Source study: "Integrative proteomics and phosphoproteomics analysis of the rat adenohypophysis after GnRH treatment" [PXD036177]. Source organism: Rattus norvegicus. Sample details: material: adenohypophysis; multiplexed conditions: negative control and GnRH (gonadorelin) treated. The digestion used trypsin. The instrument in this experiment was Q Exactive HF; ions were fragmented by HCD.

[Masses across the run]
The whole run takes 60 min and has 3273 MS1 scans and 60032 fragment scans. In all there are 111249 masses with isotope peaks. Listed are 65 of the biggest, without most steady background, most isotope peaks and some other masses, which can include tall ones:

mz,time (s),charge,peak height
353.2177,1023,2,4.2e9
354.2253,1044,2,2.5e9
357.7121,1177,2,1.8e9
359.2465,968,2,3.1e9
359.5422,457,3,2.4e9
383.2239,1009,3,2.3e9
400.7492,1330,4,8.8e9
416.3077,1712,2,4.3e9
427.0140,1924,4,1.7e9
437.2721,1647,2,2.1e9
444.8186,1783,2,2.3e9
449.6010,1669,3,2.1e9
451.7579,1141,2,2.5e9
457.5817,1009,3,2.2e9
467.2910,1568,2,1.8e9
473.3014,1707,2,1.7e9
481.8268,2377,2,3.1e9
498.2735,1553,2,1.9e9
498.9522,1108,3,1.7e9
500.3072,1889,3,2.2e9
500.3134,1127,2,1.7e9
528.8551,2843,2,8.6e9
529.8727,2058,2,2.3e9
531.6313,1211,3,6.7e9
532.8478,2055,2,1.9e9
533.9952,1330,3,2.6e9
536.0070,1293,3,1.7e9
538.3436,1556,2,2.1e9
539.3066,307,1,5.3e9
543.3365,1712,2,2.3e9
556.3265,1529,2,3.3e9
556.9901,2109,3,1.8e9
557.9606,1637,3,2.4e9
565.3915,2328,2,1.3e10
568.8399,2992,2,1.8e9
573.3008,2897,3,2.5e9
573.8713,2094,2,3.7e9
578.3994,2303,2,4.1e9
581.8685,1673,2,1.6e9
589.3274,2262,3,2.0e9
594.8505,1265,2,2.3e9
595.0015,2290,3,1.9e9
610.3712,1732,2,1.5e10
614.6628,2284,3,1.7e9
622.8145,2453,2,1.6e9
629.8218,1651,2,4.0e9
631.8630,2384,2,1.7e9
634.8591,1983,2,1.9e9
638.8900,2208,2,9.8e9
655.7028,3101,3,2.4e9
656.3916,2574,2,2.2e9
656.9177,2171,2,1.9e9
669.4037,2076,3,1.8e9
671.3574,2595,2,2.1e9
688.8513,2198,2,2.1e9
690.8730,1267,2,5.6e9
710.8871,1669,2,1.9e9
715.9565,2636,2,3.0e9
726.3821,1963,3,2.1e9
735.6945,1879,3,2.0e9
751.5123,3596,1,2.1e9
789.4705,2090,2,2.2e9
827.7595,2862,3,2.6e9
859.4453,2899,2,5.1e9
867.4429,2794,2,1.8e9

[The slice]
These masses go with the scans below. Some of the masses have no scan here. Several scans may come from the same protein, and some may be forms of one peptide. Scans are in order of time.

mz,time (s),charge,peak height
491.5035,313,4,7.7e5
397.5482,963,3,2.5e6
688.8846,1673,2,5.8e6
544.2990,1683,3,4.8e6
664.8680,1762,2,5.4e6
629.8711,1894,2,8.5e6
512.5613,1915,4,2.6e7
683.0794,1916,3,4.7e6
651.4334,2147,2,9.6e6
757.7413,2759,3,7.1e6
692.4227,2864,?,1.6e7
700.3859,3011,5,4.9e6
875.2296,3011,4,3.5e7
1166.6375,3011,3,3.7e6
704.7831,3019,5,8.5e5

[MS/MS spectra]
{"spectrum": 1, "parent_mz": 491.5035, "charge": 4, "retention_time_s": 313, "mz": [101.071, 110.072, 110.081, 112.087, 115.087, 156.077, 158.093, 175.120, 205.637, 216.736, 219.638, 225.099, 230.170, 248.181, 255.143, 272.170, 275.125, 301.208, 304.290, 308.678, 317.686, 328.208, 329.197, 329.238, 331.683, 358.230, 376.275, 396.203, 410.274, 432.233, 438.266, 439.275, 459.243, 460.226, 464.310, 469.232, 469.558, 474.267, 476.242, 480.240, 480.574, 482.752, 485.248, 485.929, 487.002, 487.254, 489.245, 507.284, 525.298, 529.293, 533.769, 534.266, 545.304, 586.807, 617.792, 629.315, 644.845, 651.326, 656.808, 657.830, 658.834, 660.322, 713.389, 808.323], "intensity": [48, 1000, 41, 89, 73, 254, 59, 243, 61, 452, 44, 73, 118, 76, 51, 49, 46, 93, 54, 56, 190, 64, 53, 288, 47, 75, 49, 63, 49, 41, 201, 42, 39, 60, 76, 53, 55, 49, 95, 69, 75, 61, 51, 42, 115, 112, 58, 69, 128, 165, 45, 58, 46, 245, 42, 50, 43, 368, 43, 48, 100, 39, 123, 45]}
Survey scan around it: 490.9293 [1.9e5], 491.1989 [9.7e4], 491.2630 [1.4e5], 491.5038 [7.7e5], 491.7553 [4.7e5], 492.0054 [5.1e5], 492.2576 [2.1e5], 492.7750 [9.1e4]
Call: (tmt)-AHSHEDTSRPAATPTR
Chance of being right: 0.99
Runners-up: none close
Marked peaks: 175.120 = y1 | 474.267 = y4 | 545.304 = y5 | 308.678 = y6++ | 713.389 = y7 | 529.293 = y10++ | 586.807 = y11++ | 651.326 = y12++ | 480.240 = y13+++ | 301.208 = b1 | 438.266 = b2 | 219.638 = b2++ | 525.298 = b3 | 331.683 = b4++ | 396.203 = b5++ | 158.093 = y1-NH3 | 507.284 = b3-H2O | 410.274 = a2 | 487.002 = parent-H2O++++ | 487.254 = parent-NH3++++ | 225.099 = int. HS | 110.072 = imm(H) | 112.087 = imm(R-NH3) | 230.170 = whole tag | 480.574 = y13+++ isotope

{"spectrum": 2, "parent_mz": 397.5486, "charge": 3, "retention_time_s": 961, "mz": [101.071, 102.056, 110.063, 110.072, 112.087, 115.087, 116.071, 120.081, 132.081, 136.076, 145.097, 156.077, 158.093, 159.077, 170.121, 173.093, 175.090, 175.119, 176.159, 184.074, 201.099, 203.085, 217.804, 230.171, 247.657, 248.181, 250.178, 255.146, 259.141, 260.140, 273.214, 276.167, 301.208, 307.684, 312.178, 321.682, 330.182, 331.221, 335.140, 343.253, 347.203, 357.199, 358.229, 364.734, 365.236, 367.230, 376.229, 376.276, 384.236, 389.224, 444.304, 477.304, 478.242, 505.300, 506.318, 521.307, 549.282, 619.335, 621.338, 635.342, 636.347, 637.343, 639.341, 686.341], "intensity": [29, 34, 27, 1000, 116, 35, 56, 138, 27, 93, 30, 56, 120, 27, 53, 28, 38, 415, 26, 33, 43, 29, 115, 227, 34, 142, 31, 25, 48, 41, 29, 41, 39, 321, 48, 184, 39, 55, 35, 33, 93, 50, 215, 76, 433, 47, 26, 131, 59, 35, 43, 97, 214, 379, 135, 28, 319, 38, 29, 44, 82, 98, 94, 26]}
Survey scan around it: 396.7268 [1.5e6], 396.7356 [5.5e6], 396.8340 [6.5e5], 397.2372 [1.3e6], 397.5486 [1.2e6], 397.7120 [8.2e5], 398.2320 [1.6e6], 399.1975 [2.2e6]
Call: (tmt)-QFHAMATR
Chance of being right: 0.99
Runners-up: none close
Marked peaks: 175.119 = y1 | 276.167 = y2 | 347.203 = y3 | 478.242 = y4 | 549.282 = y5 | 686.341 = y6 | 358.229 = b1 | 505.300 = b2 | 321.682 = b3++ | 357.199 = b4++ | 158.093 = y1-NH3 | 259.141 = y2-NH3 | 477.304 = a2 | 145.097 = int. AT-CO | 173.093 = int. AT | 175.090 = int. AM-CO | 203.085 = int. AM | 101.071 = imm(Q) | 110.072 = imm(H) | 112.087 = imm(R-NH3) | 120.081 = imm(F) | 230.171 = whole tag

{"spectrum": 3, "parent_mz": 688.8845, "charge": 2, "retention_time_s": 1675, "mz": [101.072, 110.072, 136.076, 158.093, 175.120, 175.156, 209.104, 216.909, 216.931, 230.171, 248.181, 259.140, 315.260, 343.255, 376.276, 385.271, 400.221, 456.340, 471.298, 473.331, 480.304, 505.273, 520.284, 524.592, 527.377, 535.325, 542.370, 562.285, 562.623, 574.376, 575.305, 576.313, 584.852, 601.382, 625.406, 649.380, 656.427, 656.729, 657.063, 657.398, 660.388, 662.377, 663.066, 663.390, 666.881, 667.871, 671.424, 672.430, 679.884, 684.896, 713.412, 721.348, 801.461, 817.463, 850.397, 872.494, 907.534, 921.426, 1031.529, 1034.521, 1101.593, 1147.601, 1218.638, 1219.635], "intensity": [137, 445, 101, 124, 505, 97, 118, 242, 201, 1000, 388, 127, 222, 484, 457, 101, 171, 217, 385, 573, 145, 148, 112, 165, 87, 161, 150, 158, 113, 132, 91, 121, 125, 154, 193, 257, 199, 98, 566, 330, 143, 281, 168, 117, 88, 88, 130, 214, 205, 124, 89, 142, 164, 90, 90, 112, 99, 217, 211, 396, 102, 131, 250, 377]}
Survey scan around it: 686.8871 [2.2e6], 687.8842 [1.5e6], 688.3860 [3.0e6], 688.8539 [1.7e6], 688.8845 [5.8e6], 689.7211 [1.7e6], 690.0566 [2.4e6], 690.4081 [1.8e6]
Call: (tmt)-LLAESESAATR
Chance of being right: 0.99
Runners-up: none close
Marked peaks: 175.120 = y1 | 505.273 = y5 | 721.348 = y7 | 850.397 = y8 | 921.426 = y9 | 1034.521 = y10 | 343.255 = b1 | 456.340 = b2 | 527.377 = b3 | 872.494 = b6 | 1101.593 = b9 | 158.093 = y1-NH3 | 259.140 = y2-NH3 | 315.260 = a1 | 679.884 = parent-H2O++ | 230.171 = whole tag

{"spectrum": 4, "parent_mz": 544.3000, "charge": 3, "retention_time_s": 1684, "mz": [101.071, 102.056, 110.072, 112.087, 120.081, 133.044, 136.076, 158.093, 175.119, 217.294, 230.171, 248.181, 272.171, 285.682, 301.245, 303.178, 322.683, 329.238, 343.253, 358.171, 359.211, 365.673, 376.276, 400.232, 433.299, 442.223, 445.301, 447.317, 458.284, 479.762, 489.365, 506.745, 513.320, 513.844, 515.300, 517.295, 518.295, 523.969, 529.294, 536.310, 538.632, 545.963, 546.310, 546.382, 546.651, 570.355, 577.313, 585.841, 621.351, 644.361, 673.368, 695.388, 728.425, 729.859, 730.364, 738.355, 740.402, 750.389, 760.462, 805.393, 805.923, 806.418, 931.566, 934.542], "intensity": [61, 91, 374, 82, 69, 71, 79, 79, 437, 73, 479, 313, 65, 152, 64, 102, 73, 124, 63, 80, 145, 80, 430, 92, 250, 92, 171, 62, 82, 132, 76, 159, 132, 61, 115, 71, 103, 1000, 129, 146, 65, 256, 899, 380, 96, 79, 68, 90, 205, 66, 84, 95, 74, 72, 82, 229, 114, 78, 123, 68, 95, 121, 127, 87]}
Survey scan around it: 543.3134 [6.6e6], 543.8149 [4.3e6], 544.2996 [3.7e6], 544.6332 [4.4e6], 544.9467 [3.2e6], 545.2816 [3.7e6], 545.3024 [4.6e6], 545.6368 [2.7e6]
Call: (tmt)-EVWC(cam)VGTHGK(tmt)
Chance of being right: 0.99
Runners-up: none close
Marked peaks: 376.276 = y1 | 433.299 = y2 | 570.355 = y3 | 285.682 = y3++ | 728.425 = y5 | 359.211 = b1 | 458.284 = b2 | 644.361 = b3 | 102.056 = imm(E) | 110.072 = imm(H) | 133.044 = imm(C(cam)) | 230.171 = whole tag

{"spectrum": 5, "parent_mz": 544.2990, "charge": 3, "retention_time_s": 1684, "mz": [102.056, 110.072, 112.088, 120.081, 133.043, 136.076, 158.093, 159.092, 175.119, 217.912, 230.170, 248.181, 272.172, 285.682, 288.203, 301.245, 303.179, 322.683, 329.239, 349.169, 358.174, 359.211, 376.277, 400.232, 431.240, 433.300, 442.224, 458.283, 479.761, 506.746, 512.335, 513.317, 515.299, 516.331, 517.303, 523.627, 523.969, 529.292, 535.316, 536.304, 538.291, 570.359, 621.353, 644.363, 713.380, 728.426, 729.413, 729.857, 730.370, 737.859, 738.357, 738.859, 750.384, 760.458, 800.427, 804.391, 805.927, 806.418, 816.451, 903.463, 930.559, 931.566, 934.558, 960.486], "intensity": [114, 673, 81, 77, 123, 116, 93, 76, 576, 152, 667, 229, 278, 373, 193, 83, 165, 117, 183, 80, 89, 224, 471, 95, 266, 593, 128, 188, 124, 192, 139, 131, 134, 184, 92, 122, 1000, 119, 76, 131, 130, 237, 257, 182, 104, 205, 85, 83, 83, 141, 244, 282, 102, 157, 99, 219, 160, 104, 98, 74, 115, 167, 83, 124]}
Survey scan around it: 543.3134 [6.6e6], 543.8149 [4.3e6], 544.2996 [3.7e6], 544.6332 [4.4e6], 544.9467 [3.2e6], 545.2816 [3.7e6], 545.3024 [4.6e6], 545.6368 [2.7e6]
Same precursor as scan 4 and at about the same time. Shared peaks include that scan's b1, b2, b3, y1, y2, y3, y3++ and y5.
Call: (tmt)-EVWC(cam)VGTHGK(tmt)
Chance of being right: 0.99
Runners-up: none close
Marked peaks: 376.277 = y1 | 433.300 = y2 | 570.359 = y3 | 285.682 = y3++ | 728.426 = y5 | 359.211 = b1 | 458.283 = b2 | 644.363 = b3 | 804.391 = b4 | 903.463 = b5 | 960.486 = b6 | 538.291 = parent-H2O+++ | 102.056 = imm(E) | 110.072 = imm(H) | 133.043 = imm(C(cam)) | 159.092 = imm(W) | 230.170 = whole tag

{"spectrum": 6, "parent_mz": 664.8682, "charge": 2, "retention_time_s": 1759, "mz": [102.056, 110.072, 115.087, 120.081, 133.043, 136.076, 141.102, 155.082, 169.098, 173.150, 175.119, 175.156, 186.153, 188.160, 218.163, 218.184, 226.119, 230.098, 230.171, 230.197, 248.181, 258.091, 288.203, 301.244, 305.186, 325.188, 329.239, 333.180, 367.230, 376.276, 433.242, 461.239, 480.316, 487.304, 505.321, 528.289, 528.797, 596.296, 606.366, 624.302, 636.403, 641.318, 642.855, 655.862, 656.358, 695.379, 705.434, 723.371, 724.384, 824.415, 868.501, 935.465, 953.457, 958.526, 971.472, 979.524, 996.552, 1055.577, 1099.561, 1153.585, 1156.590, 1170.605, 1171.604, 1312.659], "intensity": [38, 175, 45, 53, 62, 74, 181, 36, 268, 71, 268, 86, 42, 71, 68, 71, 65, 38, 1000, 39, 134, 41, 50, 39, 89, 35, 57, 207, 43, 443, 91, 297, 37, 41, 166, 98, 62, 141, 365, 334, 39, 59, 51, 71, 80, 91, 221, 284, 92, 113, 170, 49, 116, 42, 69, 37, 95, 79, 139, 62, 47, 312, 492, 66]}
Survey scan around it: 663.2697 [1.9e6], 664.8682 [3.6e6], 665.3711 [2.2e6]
Call: (tmt)-CQYVTEK(tmt)
Chance of being right: 0.99
Runners-up: none close
Marked peaks: 376.276 = y1 | 505.321 = y2 | 606.366 = y3 | 705.434 = y4 | 868.501 = y5 | 996.552 = y6 | 333.180 = b1 | 461.239 = b2 | 624.302 = b3 | 723.371 = b4 | 824.415 = b5 | 953.457 = b6 | 487.304 = y2-H2O | 979.524 = y6-NH3 | 305.186 = a1 | 433.242 = a2 | 695.379 = a4 | 655.862 = parent-H2O++ | 656.358 = parent-NH3++ | 102.056 = imm(E) | 136.076 = imm(Y) | 230.171 = whole tag

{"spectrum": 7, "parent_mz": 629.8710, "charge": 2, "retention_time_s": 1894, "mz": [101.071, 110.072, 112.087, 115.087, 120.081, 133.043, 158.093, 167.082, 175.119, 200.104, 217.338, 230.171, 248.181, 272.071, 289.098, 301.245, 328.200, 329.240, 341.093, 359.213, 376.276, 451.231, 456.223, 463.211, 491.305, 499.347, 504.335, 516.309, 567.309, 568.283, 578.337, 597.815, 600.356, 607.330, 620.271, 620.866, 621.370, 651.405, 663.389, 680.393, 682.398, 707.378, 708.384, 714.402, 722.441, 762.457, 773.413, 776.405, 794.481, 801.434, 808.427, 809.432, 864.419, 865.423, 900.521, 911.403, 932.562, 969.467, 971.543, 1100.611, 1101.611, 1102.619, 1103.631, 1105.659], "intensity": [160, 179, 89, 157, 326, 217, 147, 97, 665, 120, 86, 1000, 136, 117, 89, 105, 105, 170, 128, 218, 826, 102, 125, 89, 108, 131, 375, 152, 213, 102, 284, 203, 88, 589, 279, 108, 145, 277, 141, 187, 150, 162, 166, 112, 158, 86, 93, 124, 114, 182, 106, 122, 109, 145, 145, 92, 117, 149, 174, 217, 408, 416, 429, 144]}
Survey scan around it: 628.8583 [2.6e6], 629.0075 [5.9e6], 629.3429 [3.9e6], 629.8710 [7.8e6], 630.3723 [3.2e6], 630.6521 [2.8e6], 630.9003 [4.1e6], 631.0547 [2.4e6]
Call: (tmt)-EQLNSIGLR
Chance of being right: 0.99
Runners-up: none close
Marked peaks: 175.119 = y1 | 900.521 = y8 | 359.213 = b1 | 600.356 = b3 | 714.402 = b4 | 801.434 = b5 | 971.543 = b7 | 158.093 = y1-NH3 | 328.200 = y3-NH3 | 620.866 = parent-H2O++ | 101.071 = imm(Q) | 112.087 = imm(R-NH3) | 230.171 = whole tag | 621.370 = parent-H2O++ isotope

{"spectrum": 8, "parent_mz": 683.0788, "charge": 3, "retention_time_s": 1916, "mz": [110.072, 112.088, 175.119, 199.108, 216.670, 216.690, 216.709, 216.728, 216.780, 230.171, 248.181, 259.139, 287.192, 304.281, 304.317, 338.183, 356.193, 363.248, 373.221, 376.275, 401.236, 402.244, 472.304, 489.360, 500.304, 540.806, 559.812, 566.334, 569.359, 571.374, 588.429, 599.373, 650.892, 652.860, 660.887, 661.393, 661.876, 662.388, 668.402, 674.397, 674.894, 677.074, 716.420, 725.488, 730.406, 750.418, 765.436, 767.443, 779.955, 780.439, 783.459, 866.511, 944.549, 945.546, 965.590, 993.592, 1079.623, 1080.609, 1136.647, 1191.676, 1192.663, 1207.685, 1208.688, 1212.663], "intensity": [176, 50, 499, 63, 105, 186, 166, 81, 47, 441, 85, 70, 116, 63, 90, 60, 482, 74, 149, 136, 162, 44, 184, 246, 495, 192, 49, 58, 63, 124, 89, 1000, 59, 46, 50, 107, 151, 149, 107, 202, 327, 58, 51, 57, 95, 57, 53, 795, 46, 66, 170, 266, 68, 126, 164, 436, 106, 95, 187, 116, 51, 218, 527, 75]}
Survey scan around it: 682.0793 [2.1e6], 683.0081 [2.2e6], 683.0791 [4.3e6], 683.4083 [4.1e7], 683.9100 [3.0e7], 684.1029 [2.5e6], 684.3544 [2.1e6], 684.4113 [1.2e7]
Call: (tmt)-K(tmt)TNYDIEHVIK(tmt)
Chance of being right: 0.90
Runners-up: none close
Marked peaks: 376.275 = y1 | 489.360 = y2 | 588.429 = y3 | 725.488 = y4 | 363.248 = y4++ | 965.590 = b4 | 1080.609 = b5 | 540.806 = b5++ | 661.876 = b7++ | 730.406 = b8++ | 652.860 = b7-H2O++ | 677.074 = parent-H2O+++ | 110.072 = imm(H) | 230.171 = whole tag
Apparently also in the isolation window: (tmt)-GNVVPSPLPTR (2+, m/z 683.41): 175.119 = y1 | 373.221 = y3 | 401.236 = b2 | 500.304 = b3 | 599.373 = b4 | 767.443 = y7 | 783.459 = b6 | 866.511 = y8 | 993.592 = b8 | 1079.623 = y10

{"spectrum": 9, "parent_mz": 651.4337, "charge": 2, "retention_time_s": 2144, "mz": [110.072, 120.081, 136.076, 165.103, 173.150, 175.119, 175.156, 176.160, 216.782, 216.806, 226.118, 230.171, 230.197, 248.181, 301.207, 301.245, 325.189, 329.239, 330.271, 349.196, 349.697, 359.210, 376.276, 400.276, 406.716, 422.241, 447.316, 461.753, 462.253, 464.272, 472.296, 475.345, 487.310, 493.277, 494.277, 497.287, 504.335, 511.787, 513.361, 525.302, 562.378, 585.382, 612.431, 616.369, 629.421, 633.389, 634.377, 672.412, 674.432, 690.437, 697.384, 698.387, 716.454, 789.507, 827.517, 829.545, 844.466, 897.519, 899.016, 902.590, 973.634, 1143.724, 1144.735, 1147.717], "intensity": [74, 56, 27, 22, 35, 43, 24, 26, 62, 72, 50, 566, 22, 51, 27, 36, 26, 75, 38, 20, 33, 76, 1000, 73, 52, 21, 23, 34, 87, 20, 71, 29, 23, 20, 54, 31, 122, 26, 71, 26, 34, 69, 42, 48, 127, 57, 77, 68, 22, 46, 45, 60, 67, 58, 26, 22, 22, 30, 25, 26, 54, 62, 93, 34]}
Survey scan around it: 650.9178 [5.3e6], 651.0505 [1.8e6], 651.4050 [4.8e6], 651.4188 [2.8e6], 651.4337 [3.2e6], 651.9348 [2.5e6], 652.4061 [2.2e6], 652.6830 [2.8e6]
Call: (tmt)-VAIVQSVK(tmt)
Chance of being right: 0.99
Runners-up: none close
Marked peaks: 376.276 = y1 | 475.345 = y2 | 562.378 = y3 | 690.437 = y4 | 789.507 = y5 | 902.590 = y6 | 973.634 = y7 | 329.239 = b1 | 400.276 = b2 | 513.361 = b3 | 612.431 = b4 | 827.517 = b6 | 301.245 = a1 | 230.171 = whole tag

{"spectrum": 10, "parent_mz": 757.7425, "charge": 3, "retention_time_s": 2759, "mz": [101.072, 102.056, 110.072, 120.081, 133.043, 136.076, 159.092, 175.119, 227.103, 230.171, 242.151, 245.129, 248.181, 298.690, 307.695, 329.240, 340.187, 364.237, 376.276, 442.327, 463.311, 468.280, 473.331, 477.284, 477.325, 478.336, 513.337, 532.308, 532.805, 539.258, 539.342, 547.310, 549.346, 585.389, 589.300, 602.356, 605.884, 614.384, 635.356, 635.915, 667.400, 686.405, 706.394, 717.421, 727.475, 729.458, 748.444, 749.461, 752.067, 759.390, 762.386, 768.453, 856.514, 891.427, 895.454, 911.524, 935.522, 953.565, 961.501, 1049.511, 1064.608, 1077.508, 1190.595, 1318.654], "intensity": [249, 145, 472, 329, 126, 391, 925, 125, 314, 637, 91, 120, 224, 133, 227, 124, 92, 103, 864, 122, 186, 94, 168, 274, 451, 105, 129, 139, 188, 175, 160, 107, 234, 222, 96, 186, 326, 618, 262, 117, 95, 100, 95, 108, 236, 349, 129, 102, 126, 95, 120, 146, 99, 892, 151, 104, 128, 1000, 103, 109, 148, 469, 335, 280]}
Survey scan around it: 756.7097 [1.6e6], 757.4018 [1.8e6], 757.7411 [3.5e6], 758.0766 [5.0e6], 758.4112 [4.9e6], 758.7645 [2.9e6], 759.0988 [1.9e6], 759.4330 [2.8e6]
Call: (tmt)-VLC(cam)C(cam)EWLQPEIHTK(tmt)
Chance of being right: 0.99
Runners-up: none close
Marked peaks: 376.276 = y1 | 477.325 = y2 | 614.384 = y3 | 307.695 = y3++ | 727.475 = y4 | 364.237 = y4++ | 856.514 = y5 | 953.565 = y6 | 477.284 = y6++ | 329.240 = b1 | 442.327 = b2 | 602.356 = b3 | 762.386 = b4 | 891.427 = b5 | 1077.508 = b6 | 1190.595 = b7 | 1318.654 = b8 | 298.690 = y3-H2O++ | 468.280 = y6-H2O++ | 1064.608 = y7-NH3 | 532.308 = y7-H2O++ | 532.805 = y7-NH3++ | 1049.511 = a6 | 752.067 = parent-NH3+++ | 227.103 = int. PE | 242.151 = int. LQ | 340.187 = int. PEI | 101.072 = imm(Q) | 102.056 = imm(E) | 110.072 = imm(H) | 133.043 = imm(C(cam)) | 159.092 = imm(W) | 230.171 = whole tag

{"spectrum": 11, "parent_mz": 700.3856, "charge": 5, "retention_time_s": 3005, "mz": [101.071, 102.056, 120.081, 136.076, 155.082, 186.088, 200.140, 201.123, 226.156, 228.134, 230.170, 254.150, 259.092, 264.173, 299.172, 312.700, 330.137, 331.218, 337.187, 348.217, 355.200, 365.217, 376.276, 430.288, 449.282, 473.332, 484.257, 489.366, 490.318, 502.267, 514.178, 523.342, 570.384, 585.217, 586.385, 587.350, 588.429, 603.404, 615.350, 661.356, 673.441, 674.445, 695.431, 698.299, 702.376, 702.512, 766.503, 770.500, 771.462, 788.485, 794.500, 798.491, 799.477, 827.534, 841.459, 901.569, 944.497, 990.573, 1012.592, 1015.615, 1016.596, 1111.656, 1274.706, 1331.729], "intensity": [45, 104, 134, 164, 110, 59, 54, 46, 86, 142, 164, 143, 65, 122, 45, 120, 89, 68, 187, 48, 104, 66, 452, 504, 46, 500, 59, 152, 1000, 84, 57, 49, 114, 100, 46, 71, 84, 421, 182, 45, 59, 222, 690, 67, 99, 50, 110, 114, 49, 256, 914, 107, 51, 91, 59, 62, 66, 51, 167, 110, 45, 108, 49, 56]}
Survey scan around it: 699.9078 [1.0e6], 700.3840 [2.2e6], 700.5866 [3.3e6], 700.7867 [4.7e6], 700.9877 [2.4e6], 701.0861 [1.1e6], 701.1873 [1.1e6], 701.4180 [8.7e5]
Call: (tmt)-TVPPAVPGVTFLSGGQSEEEASINLNAINK(tmt)
Chance of being right: 0.90
Runners-up: none close
Marked peaks: 376.276 = y1 | 490.318 = y2 | 603.404 = y3 | 674.445 = y4 | 788.485 = y5 | 901.569 = y6 | 1015.615 = y7 | 331.218 = b1 | 430.288 = b2 | 695.431 = b5 | 794.500 = b6 | 771.462 = y5-NH3 | 766.503 = a6 | 155.082 = int. PG | 186.088 = int. GQ | 200.140 = int. IN-CO | 201.123 = int. VT | 228.134 = int. IN | 254.150 = int. VPG | 259.092 = int. EE | 299.172 = int. LNA | 355.200 = int. PGVT | 365.217 = int. VPPA | 502.267 = int. PGVTF | 615.350 = int. PGVTFL | 101.071 = imm(Q) | 102.056 = imm(E) | 120.081 = imm(F) | 230.170 = whole tag

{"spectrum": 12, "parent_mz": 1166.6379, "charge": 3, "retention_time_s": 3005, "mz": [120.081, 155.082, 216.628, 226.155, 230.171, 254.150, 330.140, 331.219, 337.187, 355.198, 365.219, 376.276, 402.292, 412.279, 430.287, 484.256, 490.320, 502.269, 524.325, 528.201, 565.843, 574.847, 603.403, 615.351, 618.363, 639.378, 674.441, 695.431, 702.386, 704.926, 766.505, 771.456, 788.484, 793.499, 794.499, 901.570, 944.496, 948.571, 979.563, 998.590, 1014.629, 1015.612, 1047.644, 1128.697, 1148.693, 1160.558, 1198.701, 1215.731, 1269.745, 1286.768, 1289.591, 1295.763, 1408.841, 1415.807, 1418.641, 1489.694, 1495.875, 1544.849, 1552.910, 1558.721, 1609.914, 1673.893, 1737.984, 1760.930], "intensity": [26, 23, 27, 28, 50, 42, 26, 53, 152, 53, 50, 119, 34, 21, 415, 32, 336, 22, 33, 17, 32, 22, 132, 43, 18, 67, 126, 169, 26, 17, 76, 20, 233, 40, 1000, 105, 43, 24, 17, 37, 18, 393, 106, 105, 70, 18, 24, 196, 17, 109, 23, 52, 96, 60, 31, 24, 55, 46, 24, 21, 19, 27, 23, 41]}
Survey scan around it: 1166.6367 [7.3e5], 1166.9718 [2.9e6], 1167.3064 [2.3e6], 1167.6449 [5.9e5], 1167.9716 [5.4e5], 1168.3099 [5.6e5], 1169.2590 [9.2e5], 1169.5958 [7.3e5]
Same neutral mass as scan 11, in a different charge state and at about the same time. The peaks in common include that scan's b6, y1, y2, y3, y4, y5, y6 and y7.
Call: (tmt)-TVPPAVPGVTFLSGGQSEEEASINLNAINK(tmt)
Chance of being right: 0.99
Runners-up: none close
Marked peaks: 376.276 = y1 | 490.320 = y2 | 603.403 = y3 | 674.441 = y4 | 788.484 = y5 | 901.570 = y6 | 1015.612 = y7 | 1128.697 = y8 | 1215.731 = y9 | 1286.768 = y10 | 1415.807 = y11 | 1544.849 = y12 | 1673.893 = y13 | 1760.930 = y14 | 331.219 = b1 | 430.287 = b2 | 695.431 = b5 | 794.499 = b6 | 948.571 = b8 | 1047.644 = b9 | 1148.693 = b10 | 1295.763 = b11 | 1408.841 = b12 | 1495.875 = b13 | 1552.910 = b14 | 1609.914 = b15 | 1737.984 = b16 | 771.456 = y5-NH3 | 998.590 = y7-NH3 | 1198.701 = y9-NH3 | 1269.745 = y10-NH3 | 412.279 = b2-H2O | 402.292 = a2 | 766.505 = a6 | 155.082 = int. PG | 254.150 = int. VPG | 330.140 = int. SGGQ | 355.198 = int. PGVT | 365.219 = int. VPPA | 502.269 = int. PGVTF | 615.351 = int. PGVTFL | 120.081 = imm(F) | 230.171 = whole tag

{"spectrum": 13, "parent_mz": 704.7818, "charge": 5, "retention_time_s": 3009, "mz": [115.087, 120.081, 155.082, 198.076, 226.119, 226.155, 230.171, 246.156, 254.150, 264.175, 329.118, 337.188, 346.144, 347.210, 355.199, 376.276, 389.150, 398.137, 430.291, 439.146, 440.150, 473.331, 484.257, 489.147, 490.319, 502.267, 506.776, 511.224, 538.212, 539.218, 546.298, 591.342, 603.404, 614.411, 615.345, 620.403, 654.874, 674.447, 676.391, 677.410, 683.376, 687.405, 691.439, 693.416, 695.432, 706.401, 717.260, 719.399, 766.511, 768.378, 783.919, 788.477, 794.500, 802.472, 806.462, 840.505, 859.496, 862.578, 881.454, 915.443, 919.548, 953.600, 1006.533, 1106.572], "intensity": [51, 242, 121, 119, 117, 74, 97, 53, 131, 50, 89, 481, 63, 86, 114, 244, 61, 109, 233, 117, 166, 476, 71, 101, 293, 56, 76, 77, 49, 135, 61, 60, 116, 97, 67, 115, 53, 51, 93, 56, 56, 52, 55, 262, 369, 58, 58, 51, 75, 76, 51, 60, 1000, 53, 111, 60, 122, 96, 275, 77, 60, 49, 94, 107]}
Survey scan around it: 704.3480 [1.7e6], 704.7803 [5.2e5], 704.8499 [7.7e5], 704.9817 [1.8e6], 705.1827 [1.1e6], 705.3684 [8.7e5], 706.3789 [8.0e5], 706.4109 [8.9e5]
Call: (tmt)-TVPPAVPGVTFLSGGQSEEEASINLNAINK(tmt) with a sodium ion in place of a proton (+21.982 Da); the site is not settled
Chance of being right: 0.40
Runners-up: something else (0.60)
Marked peaks: 376.276 = y1 | 490.319 = y2 | 603.404 = y3 | 674.447 = y4 | 788.477 = y5 | 719.399 = y11++ | 783.919 = y12++ | 430.291 = b2 | 695.432 = b5 | 794.500 = b6 | 677.410 = b5-H2O | 254.150 = int. VPG | 355.199 = int. PGVT | 439.146 = int. EE(na)AS | 502.267 = int. PGVTF | 120.081 = imm(F) | 230.171 = whole tag

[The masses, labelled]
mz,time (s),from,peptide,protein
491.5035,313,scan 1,(tmt)-AHSHEDTSRPAATPTR,Sipa1
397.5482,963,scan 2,(tmt)-QFHAMATR,Sipa1
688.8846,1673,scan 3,(tmt)-LLAESESAATR,Sipa1
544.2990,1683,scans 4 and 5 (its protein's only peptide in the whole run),(tmt)-EVWC(cam)VGTHGK(tmt),Trim41 (rests on one peptide)
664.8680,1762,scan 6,(tmt)-CQYVTEK(tmt),Aldoa
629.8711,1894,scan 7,(tmt)-EQLNSIGLR,Tbk1
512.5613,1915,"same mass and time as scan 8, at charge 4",(tmt)-K(tmt)TNYDIEHVIK(tmt),Anxa6
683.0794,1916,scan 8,(tmt)-K(tmt)TNYDIEHVIK(tmt),Anxa6
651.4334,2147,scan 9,(tmt)-VAIVQSVK(tmt),Anxa6
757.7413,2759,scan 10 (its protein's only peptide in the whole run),(tmt)-VLC(cam)C(cam)EWLQPEIHTK(tmt),Zscan21 (rests on one peptide)
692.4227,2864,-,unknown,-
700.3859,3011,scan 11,(tmt)-TVPPAVPGVTFLSGGQSEEEASINLNAINK(tmt),Aldoa
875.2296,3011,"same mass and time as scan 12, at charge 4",(tmt)-TVPPAVPGVTFLSGGQSEEEASINLNAINK(tmt),Aldoa
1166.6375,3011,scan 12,(tmt)-TVPPAVPGVTFLSGGQSEEEASINLNAINK(tmt),Aldoa
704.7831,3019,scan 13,"(tmt)-TVPPAVPGVTFLSGGQSEEEASINLNAINK(tmt) plus a sodium ion in place of a proton (+21.982 Da), site not determined (only a guess)","Aldoa, if the peptide is right"

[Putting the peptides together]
- Scans 1, 2 and 3: 3 peptides of Signal-induced proliferation-associated protein 1 (Sipa1, Q6I7S1). These scans cover residues 70-85, 521-528 and 1014-1024 of its 1040 residues.
- Scans 6, 11 and 12: 2 peptides of Fructose-bisphosphate aldolase A (Aldoa, P05065). These scans cover residues 202-208 and 260-289 of its 364 residues. Scan 13 may belong here too.
- Scans 8 and 9: 2 peptides of Annexin A6 (Anxa6, P48037). These scans cover residues 569-579 and 591-598 of its 673 residues.